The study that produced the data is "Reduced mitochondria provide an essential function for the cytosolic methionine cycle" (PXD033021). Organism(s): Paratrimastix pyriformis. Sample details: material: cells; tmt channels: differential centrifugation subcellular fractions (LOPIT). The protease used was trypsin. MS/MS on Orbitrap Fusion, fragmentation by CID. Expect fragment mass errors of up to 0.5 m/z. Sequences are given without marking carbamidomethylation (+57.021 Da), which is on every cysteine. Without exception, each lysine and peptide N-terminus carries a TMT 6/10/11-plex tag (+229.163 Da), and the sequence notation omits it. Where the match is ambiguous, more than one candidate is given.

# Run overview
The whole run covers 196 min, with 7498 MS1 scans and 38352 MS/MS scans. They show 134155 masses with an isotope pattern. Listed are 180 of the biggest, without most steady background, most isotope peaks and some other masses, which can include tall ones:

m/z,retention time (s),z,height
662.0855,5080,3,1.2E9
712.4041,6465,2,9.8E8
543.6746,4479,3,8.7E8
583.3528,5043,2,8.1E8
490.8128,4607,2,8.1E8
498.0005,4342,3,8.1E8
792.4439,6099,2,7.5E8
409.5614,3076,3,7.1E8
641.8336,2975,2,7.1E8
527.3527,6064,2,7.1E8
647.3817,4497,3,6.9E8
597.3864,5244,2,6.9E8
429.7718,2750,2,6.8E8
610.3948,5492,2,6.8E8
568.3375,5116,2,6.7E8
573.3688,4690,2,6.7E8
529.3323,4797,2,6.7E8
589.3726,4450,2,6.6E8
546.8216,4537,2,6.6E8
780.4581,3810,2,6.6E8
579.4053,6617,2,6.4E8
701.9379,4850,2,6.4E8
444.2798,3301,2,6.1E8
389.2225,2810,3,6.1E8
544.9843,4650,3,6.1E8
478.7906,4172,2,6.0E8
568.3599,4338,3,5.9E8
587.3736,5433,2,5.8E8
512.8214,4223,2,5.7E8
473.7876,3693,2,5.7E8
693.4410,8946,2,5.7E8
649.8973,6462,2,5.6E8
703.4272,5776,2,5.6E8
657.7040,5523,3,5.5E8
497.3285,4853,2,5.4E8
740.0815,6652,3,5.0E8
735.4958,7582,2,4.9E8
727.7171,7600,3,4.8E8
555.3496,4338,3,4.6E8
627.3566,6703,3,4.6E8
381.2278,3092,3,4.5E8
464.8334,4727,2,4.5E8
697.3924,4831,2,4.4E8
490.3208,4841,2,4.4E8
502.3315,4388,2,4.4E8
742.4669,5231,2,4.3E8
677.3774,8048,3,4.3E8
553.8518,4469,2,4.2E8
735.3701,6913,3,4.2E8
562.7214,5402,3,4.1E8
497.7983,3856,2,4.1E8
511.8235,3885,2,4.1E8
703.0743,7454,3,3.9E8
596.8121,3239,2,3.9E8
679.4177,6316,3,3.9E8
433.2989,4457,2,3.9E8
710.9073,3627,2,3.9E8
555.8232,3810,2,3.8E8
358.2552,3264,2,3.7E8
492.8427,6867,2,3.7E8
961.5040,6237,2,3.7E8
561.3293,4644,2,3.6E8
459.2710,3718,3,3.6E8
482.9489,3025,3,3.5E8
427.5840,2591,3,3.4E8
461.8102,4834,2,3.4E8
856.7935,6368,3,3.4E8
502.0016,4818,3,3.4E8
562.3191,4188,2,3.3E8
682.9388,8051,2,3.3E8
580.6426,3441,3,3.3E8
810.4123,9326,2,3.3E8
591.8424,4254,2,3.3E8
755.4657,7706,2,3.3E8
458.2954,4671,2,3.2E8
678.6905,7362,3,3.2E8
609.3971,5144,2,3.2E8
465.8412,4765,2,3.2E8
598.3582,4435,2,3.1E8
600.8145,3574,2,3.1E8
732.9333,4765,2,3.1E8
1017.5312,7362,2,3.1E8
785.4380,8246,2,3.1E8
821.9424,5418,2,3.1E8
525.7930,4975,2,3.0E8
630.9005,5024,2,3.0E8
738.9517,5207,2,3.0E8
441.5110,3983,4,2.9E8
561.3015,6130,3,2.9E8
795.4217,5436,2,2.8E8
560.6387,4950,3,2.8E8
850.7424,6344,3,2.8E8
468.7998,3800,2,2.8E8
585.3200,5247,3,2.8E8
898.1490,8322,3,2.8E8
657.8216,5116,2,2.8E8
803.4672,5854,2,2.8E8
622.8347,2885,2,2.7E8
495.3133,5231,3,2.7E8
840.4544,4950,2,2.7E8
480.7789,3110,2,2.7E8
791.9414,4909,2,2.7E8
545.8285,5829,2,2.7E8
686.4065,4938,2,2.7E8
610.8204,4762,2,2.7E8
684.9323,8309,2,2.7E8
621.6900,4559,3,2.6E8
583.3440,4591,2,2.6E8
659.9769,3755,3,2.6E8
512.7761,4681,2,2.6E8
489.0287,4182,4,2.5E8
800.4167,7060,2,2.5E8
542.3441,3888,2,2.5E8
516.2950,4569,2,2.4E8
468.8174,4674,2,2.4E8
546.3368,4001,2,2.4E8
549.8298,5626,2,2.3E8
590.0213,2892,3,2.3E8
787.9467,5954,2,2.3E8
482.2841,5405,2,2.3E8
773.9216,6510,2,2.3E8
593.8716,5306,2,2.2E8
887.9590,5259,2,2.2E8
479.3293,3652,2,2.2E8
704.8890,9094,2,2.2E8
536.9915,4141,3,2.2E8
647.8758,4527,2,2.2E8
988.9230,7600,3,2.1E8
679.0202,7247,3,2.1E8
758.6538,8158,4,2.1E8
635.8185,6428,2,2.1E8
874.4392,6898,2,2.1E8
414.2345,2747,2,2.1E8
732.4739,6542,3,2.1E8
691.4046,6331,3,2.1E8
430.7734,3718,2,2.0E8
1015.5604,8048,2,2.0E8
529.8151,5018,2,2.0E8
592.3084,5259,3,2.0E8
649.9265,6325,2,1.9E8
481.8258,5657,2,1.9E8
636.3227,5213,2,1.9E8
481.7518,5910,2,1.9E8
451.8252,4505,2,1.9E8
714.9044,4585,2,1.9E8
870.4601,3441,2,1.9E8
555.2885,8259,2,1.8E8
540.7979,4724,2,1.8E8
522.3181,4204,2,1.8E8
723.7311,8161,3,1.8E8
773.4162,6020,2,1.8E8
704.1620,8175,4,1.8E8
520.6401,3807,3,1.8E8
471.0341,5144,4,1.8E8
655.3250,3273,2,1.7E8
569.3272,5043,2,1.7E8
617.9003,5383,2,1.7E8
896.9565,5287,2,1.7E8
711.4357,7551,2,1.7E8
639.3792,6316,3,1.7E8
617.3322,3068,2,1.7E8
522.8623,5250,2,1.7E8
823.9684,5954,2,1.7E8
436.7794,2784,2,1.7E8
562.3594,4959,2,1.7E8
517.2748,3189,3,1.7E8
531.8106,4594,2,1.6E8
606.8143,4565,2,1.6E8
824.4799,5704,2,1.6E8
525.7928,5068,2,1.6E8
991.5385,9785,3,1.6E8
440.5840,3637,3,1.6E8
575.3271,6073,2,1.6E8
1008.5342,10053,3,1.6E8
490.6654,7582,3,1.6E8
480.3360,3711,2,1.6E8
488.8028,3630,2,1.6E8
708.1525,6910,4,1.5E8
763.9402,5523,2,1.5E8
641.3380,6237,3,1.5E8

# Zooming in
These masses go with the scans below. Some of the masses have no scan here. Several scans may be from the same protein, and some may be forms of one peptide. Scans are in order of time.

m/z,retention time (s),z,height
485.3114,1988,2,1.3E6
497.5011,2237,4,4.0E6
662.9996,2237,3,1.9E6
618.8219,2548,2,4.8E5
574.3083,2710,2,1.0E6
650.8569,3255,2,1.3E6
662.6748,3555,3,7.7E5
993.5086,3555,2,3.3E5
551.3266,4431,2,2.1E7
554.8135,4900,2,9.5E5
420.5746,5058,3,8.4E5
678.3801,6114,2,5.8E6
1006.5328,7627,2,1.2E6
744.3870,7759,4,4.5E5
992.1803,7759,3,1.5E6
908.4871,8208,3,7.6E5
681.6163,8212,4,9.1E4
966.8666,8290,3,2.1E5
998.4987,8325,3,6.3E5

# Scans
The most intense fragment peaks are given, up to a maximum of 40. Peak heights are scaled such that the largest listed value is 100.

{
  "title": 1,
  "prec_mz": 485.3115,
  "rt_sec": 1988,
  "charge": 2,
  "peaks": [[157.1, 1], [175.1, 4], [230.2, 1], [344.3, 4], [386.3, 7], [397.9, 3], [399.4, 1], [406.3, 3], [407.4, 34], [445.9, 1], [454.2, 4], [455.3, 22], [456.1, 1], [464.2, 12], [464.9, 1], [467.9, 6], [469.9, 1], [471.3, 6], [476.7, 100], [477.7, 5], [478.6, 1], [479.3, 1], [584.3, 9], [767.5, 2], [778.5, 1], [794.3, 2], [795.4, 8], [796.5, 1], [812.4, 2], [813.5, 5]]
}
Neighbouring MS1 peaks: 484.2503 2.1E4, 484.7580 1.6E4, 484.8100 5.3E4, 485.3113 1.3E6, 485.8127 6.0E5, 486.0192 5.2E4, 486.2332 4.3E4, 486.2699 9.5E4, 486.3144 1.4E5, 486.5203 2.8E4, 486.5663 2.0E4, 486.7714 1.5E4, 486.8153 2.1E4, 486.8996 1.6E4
Ranked matches: unidentified

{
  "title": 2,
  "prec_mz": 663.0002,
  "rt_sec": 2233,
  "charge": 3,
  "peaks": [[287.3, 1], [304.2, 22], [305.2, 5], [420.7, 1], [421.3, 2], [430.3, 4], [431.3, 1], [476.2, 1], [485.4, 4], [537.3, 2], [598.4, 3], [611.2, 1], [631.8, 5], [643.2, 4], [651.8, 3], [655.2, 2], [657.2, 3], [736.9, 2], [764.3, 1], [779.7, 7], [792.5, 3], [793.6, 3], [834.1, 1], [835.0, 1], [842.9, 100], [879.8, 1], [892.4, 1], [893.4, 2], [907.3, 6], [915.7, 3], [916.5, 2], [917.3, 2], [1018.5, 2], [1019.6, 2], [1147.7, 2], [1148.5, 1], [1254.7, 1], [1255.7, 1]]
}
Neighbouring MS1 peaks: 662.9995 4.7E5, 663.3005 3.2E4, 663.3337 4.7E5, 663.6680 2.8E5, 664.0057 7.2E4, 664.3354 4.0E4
Ranked matches:
#1 AEPQHPEEPARPDER (prob. 0.99)
Source protein: PPM-type phosphatase domain-containing protein (PAPYR_430, A0ABQ8UVP2)
Explained peaks: 842.9 = b13^2+; 304.2 = y2; 779.7 = y13^2+; 907.3 = b14^2+; 430.3 = b2; 485.4 = y8^2+; 792.5 = b5; 657.2 = prec-H2O^3+; 598.4 = y10^2+; 1018.5 = b7; 431.3 = b2 isotope

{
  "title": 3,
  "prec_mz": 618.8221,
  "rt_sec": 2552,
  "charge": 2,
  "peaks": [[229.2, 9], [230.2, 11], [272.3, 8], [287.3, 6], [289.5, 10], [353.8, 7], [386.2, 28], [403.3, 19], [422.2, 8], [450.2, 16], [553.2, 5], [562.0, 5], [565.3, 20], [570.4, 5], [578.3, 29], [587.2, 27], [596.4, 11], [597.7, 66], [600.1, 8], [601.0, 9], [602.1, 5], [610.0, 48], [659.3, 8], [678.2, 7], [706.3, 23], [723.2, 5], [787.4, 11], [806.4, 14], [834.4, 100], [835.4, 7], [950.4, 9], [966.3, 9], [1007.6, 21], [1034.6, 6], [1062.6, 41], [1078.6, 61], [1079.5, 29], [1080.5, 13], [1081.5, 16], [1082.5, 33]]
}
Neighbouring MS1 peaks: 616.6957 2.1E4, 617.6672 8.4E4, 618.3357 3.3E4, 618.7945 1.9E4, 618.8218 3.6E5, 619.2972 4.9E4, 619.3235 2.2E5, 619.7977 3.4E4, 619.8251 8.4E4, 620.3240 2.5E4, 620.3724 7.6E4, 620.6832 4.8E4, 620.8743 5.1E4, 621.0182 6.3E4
Ranked matches:
#1 GYQQQPMR (prob. 0.99)
Source protein: PPM-type phosphatase domain-containing protein (PAPYR_430, A0ABQ8UVP2)
Explained peaks: 834.4 = b5; 610.0 = prec-H2O^2+; 1062.6 = b7; 578.3 = b3; 386.2 = y3-NH3; 706.3 = b4; 403.3 = y3; 450.2 = b2; 806.4 = a5; 787.4 = y6; 950.4 = y7; 422.2 = a2; 659.3 = y5; 835.4 = b5 isotope; 287.3 = b1; 1034.6 = a7

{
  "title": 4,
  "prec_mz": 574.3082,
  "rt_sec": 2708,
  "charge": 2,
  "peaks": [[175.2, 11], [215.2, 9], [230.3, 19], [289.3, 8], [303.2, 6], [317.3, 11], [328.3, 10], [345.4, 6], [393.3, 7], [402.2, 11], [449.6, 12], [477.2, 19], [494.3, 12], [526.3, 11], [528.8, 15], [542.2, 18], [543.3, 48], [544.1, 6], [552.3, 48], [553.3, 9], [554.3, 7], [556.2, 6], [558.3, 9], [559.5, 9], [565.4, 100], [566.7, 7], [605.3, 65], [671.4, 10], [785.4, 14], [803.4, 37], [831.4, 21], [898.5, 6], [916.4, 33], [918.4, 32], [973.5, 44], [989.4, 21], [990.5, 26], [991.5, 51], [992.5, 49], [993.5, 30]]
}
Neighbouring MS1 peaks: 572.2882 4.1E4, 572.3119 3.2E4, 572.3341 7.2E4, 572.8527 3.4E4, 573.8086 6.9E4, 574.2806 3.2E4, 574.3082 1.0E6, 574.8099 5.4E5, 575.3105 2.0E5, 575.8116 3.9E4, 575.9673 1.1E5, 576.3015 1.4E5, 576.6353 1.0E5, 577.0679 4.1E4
Ranked matches:
#1 SCQPTLGR (prob. 0.99)
Source protein: NAD-dependent protein deacetylase sirtuin-1 (PAPYR_10363, A0ABQ8U686)
Explained peaks: 565.4 = prec-H2O^2+; 605.3 = b3; 543.3 = y5; 973.5 = b7; 803.4 = b5; 916.4 = b6; 831.4 = y7; 477.2 = b2; 785.4 = b5-H2O; 317.3 = b1; 526.3 = y5-NH3; 175.2 = y1; 328.3 = y3-NH3; 671.4 = y6; 289.3 = a1; 345.4 = y3; 898.5 = b6-H2O

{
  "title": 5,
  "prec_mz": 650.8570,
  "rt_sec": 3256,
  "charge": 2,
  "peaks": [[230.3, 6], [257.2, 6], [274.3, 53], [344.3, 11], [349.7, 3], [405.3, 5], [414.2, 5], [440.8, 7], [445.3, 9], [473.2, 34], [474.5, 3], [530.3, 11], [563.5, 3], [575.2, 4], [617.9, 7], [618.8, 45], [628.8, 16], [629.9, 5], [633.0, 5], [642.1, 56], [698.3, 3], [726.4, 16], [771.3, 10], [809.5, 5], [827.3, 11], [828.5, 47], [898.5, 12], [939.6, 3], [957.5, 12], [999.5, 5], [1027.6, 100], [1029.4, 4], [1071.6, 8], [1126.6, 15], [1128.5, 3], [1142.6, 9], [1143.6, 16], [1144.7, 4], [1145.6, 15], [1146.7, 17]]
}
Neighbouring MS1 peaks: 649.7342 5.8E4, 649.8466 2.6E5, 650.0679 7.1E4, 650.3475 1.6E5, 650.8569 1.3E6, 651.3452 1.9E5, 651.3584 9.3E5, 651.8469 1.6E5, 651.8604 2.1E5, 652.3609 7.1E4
Ranked matches:
#1 NEGPVTAEVR (prob. 0.99)
Source protein: Hydrocephalus-inducing protein (PAPYR_1595, A0ABQ8UX09)
Explained peaks: 1027.6 = b8; 642.1 = prec-H2O^2+; 274.3 = y2; 828.5 = y8; 473.2 = b2; 726.4 = b5; 1126.6 = b9; 957.5 = y9; 898.5 = b7; 530.3 = b3; 827.3 = b6; 344.3 = b1; 771.3 = y7; 445.3 = a2; 257.2 = y2-NH3; 809.5 = b6-H2O; 999.5 = a8; 575.2 = y5; 698.3 = a5; 939.6 = y9-H2O

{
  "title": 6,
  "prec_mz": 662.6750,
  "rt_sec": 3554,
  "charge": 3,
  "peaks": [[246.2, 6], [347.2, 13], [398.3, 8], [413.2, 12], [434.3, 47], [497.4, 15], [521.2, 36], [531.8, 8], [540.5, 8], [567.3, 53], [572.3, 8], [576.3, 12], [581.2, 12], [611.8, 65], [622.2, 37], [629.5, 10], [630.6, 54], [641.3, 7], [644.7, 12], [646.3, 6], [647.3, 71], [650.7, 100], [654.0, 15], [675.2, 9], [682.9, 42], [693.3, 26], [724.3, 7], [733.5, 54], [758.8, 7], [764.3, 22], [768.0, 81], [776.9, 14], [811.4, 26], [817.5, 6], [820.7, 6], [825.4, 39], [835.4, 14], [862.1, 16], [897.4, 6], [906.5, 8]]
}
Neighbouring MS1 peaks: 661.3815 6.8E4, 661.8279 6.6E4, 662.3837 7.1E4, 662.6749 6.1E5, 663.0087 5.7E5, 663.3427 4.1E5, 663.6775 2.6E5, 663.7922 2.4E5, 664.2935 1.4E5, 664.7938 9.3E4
Ranked matches:
#1 SPPQDAPASAAAATSSTAR (prob. 0.99)
Source protein: NAD-dependent protein deacetylase sirtuin-1 (PAPYR_10363, A0ABQ8U686)
Explained peaks: 768.0 = b15-H2O^2+; 647.3 = b12^2+; 611.8 = b11^2+; 733.5 = b14^2+; 567.3 = b10-H2O^2+; 434.3 = y4; 682.9 = b13^2+; 825.4 = b6; 622.2 = y6; 521.2 = y5; 811.4 = b16-H2O^2+; 693.3 = y7; 764.3 = y8; 862.1 = b17-H2O^2+; 497.4 = y11^2+; 835.4 = y9 or y18^2+; 776.9 = b15^2+; 347.2 = y3 or y7^2+; 413.2 = b6^2+; 581.2 = y13^2+; 576.3 = b10^2+; 675.2 = y7-H2O; 572.3 = y13-H2O^2+; 531.8 = b9-H2O^2+; 724.3 = b14-H2O^2+; 246.2 = y2; 897.4 = b18-H2O^2+; 817.5 = y9-H2O; 820.7 = b16^2+

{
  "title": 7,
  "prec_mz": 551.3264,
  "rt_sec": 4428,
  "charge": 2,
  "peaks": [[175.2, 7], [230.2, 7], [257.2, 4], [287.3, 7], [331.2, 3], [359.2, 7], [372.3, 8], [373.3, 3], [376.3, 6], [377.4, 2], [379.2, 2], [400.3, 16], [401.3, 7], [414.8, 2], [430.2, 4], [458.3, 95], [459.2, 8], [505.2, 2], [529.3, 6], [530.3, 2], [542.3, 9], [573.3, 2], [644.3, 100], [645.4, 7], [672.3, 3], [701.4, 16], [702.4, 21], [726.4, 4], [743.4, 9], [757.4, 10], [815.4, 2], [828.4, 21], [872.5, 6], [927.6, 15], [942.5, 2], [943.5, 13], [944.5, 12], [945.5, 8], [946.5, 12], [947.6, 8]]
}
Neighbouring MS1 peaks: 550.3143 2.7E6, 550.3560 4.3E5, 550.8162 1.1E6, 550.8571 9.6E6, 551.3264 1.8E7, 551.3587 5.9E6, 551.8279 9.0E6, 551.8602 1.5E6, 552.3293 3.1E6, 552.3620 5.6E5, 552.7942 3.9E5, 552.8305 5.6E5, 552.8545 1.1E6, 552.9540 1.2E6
Ranked matches:
#1 EAVDLAVR (prob. 0.98)
Source protein: PPM-type phosphatase domain-containing protein (PAPYR_430, A0ABQ8UVP2)
Explained peaks: 644.3 = b4; 458.3 = y4; 828.4 = b6; 927.6 = b7; 757.4 = b5; 542.3 = prec-H2O^2+; 743.4 = y7; 372.3 = y7^2+; 459.2 = y4 isotope; 359.2 = b1; 645.4 = b4 isotope; 287.3 = y5^2+; 175.2 = y1; 529.3 = b3; 430.2 = b2; 726.4 = y7-NH3; 257.2 = y2-NH3; 672.3 = y6; 331.2 = a1; 530.3 = b3 isotope

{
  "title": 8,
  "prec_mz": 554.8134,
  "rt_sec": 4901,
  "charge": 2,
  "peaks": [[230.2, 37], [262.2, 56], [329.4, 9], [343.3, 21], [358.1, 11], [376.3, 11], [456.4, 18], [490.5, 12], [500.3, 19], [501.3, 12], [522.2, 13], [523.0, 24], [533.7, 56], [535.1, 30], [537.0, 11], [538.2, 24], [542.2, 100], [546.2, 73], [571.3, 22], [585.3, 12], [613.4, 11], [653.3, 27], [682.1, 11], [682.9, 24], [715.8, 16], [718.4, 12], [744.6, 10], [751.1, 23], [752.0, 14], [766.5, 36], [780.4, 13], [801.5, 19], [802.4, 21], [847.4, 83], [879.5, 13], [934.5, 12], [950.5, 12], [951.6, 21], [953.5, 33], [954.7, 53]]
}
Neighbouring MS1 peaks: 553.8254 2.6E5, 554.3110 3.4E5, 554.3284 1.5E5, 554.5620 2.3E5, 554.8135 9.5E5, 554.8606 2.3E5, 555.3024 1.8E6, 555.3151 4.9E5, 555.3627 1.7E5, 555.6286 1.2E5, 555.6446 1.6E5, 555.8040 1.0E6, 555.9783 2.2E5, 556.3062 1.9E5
Ranked matches:
#1 VIEFESR (prob. 0.65)
Source protein: Hydrocephalus-inducing protein (PAPYR_1595, A0ABQ8UX09), if the peptide is right
Explained peaks: 847.4 = b5; 546.2 = prec-H2O^2+; 262.2 = y2; 538.2 = y4; 571.3 = b3; 780.4 = y6; 934.5 = b6; 718.4 = b4; 329.4 = b1

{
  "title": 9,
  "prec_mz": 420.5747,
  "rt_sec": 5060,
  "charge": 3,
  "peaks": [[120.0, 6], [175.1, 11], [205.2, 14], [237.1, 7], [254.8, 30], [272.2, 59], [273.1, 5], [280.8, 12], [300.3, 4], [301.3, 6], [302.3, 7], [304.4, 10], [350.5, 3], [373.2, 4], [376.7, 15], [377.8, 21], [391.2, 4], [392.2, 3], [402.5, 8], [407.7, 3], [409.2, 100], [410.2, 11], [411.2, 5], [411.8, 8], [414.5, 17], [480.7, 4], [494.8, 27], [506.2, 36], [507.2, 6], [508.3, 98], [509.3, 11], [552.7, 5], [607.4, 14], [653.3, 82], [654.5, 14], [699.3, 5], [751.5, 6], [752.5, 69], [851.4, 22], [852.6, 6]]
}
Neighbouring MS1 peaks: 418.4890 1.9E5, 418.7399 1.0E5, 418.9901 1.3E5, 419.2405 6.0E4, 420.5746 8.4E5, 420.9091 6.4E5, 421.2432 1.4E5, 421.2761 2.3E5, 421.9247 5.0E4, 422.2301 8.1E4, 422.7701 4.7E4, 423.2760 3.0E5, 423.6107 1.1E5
Ranked matches:
#1 FEFVVHPR (prob. 0.99)
Source protein: Hydrocephalus-inducing protein (PAPYR_1595, A0ABQ8UX09)
Explained peaks: 409.2 = y3; 508.3 = y4; 653.3 = b3; 752.5 = b4; 272.2 = y2; 506.2 = b2; 254.8 = y4^2+; 494.8 = b6^2+; 851.4 = b5; 377.8 = y6^2+; 414.5 = prec-H2O^3+; 376.7 = b4^2+; 205.2 = y3^2+; 654.5 = b3 isotope; 607.4 = y5; 509.3 = y4 isotope; 175.1 = y1; 410.2 = y3 isotope; 304.4 = y5^2+; 120.0 = imm(F); 507.2 = b2 isotope; 391.2 = y3-H2O

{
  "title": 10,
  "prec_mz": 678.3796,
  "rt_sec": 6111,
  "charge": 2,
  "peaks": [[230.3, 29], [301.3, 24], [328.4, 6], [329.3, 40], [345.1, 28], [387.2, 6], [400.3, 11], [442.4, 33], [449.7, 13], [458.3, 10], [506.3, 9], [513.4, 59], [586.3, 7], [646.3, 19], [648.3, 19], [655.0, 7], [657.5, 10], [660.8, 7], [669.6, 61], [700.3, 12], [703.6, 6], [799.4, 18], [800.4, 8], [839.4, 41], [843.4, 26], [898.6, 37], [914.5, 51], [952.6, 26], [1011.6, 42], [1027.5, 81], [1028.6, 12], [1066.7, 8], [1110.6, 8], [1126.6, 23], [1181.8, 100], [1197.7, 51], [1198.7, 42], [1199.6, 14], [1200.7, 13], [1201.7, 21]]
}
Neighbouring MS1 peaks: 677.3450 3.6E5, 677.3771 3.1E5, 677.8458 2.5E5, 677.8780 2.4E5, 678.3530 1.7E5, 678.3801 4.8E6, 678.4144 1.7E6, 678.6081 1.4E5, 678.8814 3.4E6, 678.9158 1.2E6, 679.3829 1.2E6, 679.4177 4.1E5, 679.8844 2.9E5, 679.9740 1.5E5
Ranked matches:
#1 VLAYYINDR (prob. 0.95)
Source protein: PPM-type phosphatase domain-containing protein (PAPYR_430, A0ABQ8UVP2)
Explained peaks: 1181.8 = b8; 1027.5 = y8; 669.6 = prec-H2O^2+; 513.4 = b3; 914.5 = y7; 839.4 = b5; 329.3 = b1; 442.4 = b2; 952.6 = b6; 843.4 = y6; 301.3 = a1; 1028.6 = y8 isotope; 1066.7 = b7; 387.2 = y3-NH3

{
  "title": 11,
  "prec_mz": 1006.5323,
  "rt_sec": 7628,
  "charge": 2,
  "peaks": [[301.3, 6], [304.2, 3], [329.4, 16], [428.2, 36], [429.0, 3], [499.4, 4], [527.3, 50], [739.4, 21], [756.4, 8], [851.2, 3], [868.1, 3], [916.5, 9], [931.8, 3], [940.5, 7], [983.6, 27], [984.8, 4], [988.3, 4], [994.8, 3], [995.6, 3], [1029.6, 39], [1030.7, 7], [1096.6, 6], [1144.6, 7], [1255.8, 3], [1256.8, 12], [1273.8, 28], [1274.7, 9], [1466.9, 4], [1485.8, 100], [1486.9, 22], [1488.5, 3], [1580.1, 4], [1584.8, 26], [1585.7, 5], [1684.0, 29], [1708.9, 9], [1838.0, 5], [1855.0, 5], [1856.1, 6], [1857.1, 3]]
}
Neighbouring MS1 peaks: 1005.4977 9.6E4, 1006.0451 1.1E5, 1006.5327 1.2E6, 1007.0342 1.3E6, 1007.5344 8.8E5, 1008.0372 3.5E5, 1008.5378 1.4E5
Ranked matches:
#1 VVVPDEDICPLIEER (prob. 0.99)
Source protein: Adenylate kinase 8 (PAPYR_3193, A0ABQ8UR64)
Explained peaks: 1485.8 = y12; 527.3 = b3; 1029.6 = y8; 428.2 = b2; 1684.0 = y14; 1273.8 = y10; 983.6 = b7; 1584.8 = y13; 1486.9 = y12 isotope; 739.4 = b5; 329.4 = b1; 1256.8 = b9; 916.5 = y7; 1708.9 = b13; 1274.7 = y10 isotope; 756.4 = y6; 1030.7 = y8 isotope; 1144.6 = y9; 301.3 = a1; 1096.6 = b8; 1585.7 = y13 isotope; 1838.0 = b14; 1580.1 = b12; 1466.9 = b11; 984.8 = b7 isotope; 499.4 = a3; 304.2 = y2; 1255.8 = y10-H2O

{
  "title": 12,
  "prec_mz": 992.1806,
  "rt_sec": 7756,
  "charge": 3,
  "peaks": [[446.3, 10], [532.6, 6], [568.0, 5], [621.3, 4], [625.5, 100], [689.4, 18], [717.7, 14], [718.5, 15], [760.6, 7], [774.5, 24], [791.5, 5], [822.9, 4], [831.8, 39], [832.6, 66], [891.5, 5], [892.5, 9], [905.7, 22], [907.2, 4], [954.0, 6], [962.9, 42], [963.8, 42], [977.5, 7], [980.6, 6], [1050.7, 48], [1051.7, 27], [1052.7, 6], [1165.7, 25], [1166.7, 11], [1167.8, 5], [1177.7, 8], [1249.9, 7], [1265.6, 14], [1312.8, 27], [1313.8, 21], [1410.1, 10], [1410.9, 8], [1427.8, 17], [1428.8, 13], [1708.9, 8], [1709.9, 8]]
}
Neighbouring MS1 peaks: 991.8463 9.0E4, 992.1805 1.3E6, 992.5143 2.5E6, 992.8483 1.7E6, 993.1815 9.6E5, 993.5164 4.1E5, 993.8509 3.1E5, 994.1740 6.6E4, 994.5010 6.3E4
Ranked matches:
#1 TDKEMADQGIDFN[+0.9840]GTTAVVAYLR (prob. 0.98)
Source protein: PPM-type phosphatase domain-containing protein (PAPYR_430, A0ABQ8UVP2)
Explained peaks: 625.5 = b7^2+; 1050.7 = y10; 962.9 = b13^2+; 831.8 = b11^2+; 1312.8 = y12; 1051.7 = y10 isotope; 1165.7 = y11; 774.5 = y7-NH3 or b10^2+; 905.7 = b12^2+; 1313.8 = y12 isotope; 689.4 = b8^2+; 1427.8 = y13; 1265.6 = y21^2+; 1428.8 = y13 isotope; 1166.7 = y11 isotope; 446.3 = b2; 892.5 = y8; 1709.9 = y16-NH3 isotope; 1177.7 = b18^2+; 1708.9 = y16-NH3; 1249.9 = b7; 532.6 = b5^2+; 954.0 = b13-H2O^2+; 568.0 = b6^2+; 791.5 = y7; 822.9 = b11-H2O^2+

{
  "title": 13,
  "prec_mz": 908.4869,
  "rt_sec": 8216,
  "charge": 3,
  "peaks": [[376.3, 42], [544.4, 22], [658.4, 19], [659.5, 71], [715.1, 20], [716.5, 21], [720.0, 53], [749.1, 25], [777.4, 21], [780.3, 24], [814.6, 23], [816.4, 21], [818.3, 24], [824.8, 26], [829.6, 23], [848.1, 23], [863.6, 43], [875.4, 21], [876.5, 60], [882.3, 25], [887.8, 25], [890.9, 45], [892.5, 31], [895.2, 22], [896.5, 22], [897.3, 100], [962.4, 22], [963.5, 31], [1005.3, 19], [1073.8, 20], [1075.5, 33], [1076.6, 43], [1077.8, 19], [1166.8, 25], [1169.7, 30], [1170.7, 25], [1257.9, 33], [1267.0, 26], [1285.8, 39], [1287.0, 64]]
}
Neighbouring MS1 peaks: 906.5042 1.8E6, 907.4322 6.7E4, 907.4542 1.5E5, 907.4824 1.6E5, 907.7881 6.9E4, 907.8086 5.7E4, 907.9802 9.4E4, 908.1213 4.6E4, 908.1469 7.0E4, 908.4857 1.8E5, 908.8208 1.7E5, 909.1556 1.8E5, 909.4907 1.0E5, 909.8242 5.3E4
Ranked matches:
#1 FAWDPTQPLPATPVADQPDAK (prob. 0.85)
Source protein: Hydrocephalus-inducing protein (PAPYR_1595, A0ABQ8UX09)
Explained peaks: 659.5 = y4; 720.0 = y12^2+; 376.3 = y1; 1285.8 = b9; 1075.5 = b7; 1169.7 = y9; 1170.7 = y9 isotope; 544.4 = y3-H2O

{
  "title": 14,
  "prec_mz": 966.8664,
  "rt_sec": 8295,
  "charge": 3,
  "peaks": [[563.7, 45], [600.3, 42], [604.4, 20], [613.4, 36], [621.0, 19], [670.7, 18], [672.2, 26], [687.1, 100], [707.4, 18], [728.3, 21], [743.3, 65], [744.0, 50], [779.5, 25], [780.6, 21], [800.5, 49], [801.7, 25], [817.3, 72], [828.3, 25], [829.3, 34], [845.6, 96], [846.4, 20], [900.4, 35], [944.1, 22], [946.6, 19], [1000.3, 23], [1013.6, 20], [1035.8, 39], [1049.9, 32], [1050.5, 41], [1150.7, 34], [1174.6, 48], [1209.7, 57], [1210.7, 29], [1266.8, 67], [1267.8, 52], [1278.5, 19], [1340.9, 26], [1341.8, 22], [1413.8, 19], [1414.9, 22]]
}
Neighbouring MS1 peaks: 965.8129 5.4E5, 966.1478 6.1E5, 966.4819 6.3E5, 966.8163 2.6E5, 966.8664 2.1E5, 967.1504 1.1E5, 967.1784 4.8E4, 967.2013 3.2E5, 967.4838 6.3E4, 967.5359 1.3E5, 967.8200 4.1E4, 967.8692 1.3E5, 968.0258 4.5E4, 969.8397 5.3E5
Ranked matches:
#1 NVFAAHEQVFLFGPVLATQPVTQR (prob. 0.99)
Source protein: Hydrocephalus-inducing protein (PAPYR_1595, A0ABQ8UX09)
Explained peaks: 687.1 = b10^2+; 845.6 = b13^2+; 817.3 = b12^2+; 1266.8 = y12; 743.3 = b11^2+; 1209.7 = y11; 1267.8 = y12 isotope; 563.7 = b8^2+; 600.3 = y5; 1035.8 = b17^2+; 613.4 = b9^2+; 900.4 = y8; 829.3 = y7; 1210.7 = y11 isotope; 1000.3 = b16^2+; 728.3 = y6; 1013.6 = y9; 1413.8 = y13; 1278.5 = y23^2+; 707.4 = y13^2+

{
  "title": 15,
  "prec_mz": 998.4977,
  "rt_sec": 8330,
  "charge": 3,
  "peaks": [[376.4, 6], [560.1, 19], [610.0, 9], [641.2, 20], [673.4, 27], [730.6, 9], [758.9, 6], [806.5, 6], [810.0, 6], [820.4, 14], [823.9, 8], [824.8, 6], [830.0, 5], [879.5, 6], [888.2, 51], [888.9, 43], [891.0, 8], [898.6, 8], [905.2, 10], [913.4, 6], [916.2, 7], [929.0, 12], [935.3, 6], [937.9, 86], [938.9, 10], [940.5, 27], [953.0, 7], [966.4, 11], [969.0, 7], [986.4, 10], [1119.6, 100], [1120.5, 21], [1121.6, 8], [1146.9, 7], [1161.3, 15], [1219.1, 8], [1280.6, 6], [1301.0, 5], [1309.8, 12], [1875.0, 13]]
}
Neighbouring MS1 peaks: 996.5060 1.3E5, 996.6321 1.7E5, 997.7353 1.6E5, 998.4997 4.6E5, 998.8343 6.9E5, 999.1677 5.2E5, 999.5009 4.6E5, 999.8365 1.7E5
Ranked matches:
#1 LHIEYDDSEEWEVPSDFPSLK (prob. 0.99)
Source protein: Ammonium transporter Rh type B (PAPYR_852, A0ABQ8UUN7)
Explained peaks: 1119.6 = y8; 937.9 = b13^2+; 888.9 = b12^2+; 940.5 = y14^2+; 673.4 = y4; 1120.5 = y8 isotope; 560.1 = y8^2+; 1161.3 = b17^2+; 820.4 = y5; 1875.0 = b13; 929.0 = b13-H2O^2+; 1309.8 = b20^2+; 986.4 = b14^2+; 730.6 = b10^2+; 610.0 = y9^2+; 823.9 = b11^2+; 376.4 = y1; 879.5 = b12-H2O^2+; 935.3 = y6

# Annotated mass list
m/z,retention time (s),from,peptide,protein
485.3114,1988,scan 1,no label,-
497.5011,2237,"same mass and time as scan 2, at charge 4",AEPQHPEEPARPDER,PPM-type phosphatase domain-containing protein (A0ABQ8UVP2)
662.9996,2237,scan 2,AEPQHPEEPARPDER,PPM-type phosphatase domain-containing protein (A0ABQ8UVP2)
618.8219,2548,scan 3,GYQQQPMR,PPM-type phosphatase domain-containing protein (A0ABQ8UVP2)
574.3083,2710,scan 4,SCQPTLGR,NAD-dependent protein deacetylase sirtuin-1 (A0ABQ8U686)
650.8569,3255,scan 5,NEGPVTAEVR,Hydrocephalus-inducing protein (A0ABQ8UX09)
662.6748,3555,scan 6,SPPQDAPASAAAATSSTAR,NAD-dependent protein deacetylase sirtuin-1 (A0ABQ8U686)
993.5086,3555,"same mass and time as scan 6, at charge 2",SPPQDAPASAAAATSSTAR,NAD-dependent protein deacetylase sirtuin-1 (A0ABQ8U686)
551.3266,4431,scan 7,EAVDLAVR,PPM-type phosphatase domain-containing protein (A0ABQ8UVP2)
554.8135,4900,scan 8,VIEFESR (uncertain),"Hydrocephalus-inducing protein (A0ABQ8UX09), if the peptide is right"
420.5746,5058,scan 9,FEFVVHPR,Hydrocephalus-inducing protein (A0ABQ8UX09)
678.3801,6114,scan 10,VLAYYINDR,PPM-type phosphatase domain-containing protein (A0ABQ8UVP2)
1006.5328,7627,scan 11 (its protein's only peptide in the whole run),VVVPDEDICPLIEER,Adenylate kinase 8 (A0ABQ8UR64) (rests on one peptide)
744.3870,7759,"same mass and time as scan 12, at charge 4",TDKEMADQGIDFN[+0.9840]GTTAVVAYLR,PPM-type phosphatase domain-containing protein (A0ABQ8UVP2)
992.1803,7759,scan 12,TDKEMADQGIDFN[+0.9840]GTTAVVAYLR,PPM-type phosphatase domain-containing protein (A0ABQ8UVP2)
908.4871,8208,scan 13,FAWDPTQPLPATPVADQPDAK,Hydrocephalus-inducing protein (A0ABQ8UX09)
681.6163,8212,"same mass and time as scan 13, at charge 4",FAWDPTQPLPATPVADQPDAK,Hydrocephalus-inducing protein (A0ABQ8UX09)
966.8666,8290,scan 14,NVFAAHEQVFLFGPVLATQPVTQR,Hydrocephalus-inducing protein (A0ABQ8UX09)
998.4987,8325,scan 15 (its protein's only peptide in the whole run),LHIEYDDSEEWEVPSDFPSLK,Ammonium transporter Rh type B (A0ABQ8UUN7) (rests on one peptide)

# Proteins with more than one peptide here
- Scans 2, 3, 7, 10 and 12: 5 peptides of PPM-type phosphatase domain-containing protein (PAPYR_430, A0ABQ8UVP2). These scans cover residues 11-18, 154-162, 469-483, 565-572 and 601-623 of its 774 residues.
- Scans 4 and 6: 2 peptides of NAD-dependent protein deacetylase sirtuin-1 (PAPYR_10363, A0ABQ8U686). These scans cover residues 10-28 and 334-341 of its 444 residues.
- Scans 5, 9, 13 and 14: 4 peptides of Hydrocephalus-inducing protein (PAPYR_1595, A0ABQ8UX09). These scans cover residues 125-132, 401-424, 602-611 and 792-812 of its 2640 residues. Scan 8 may belong here too.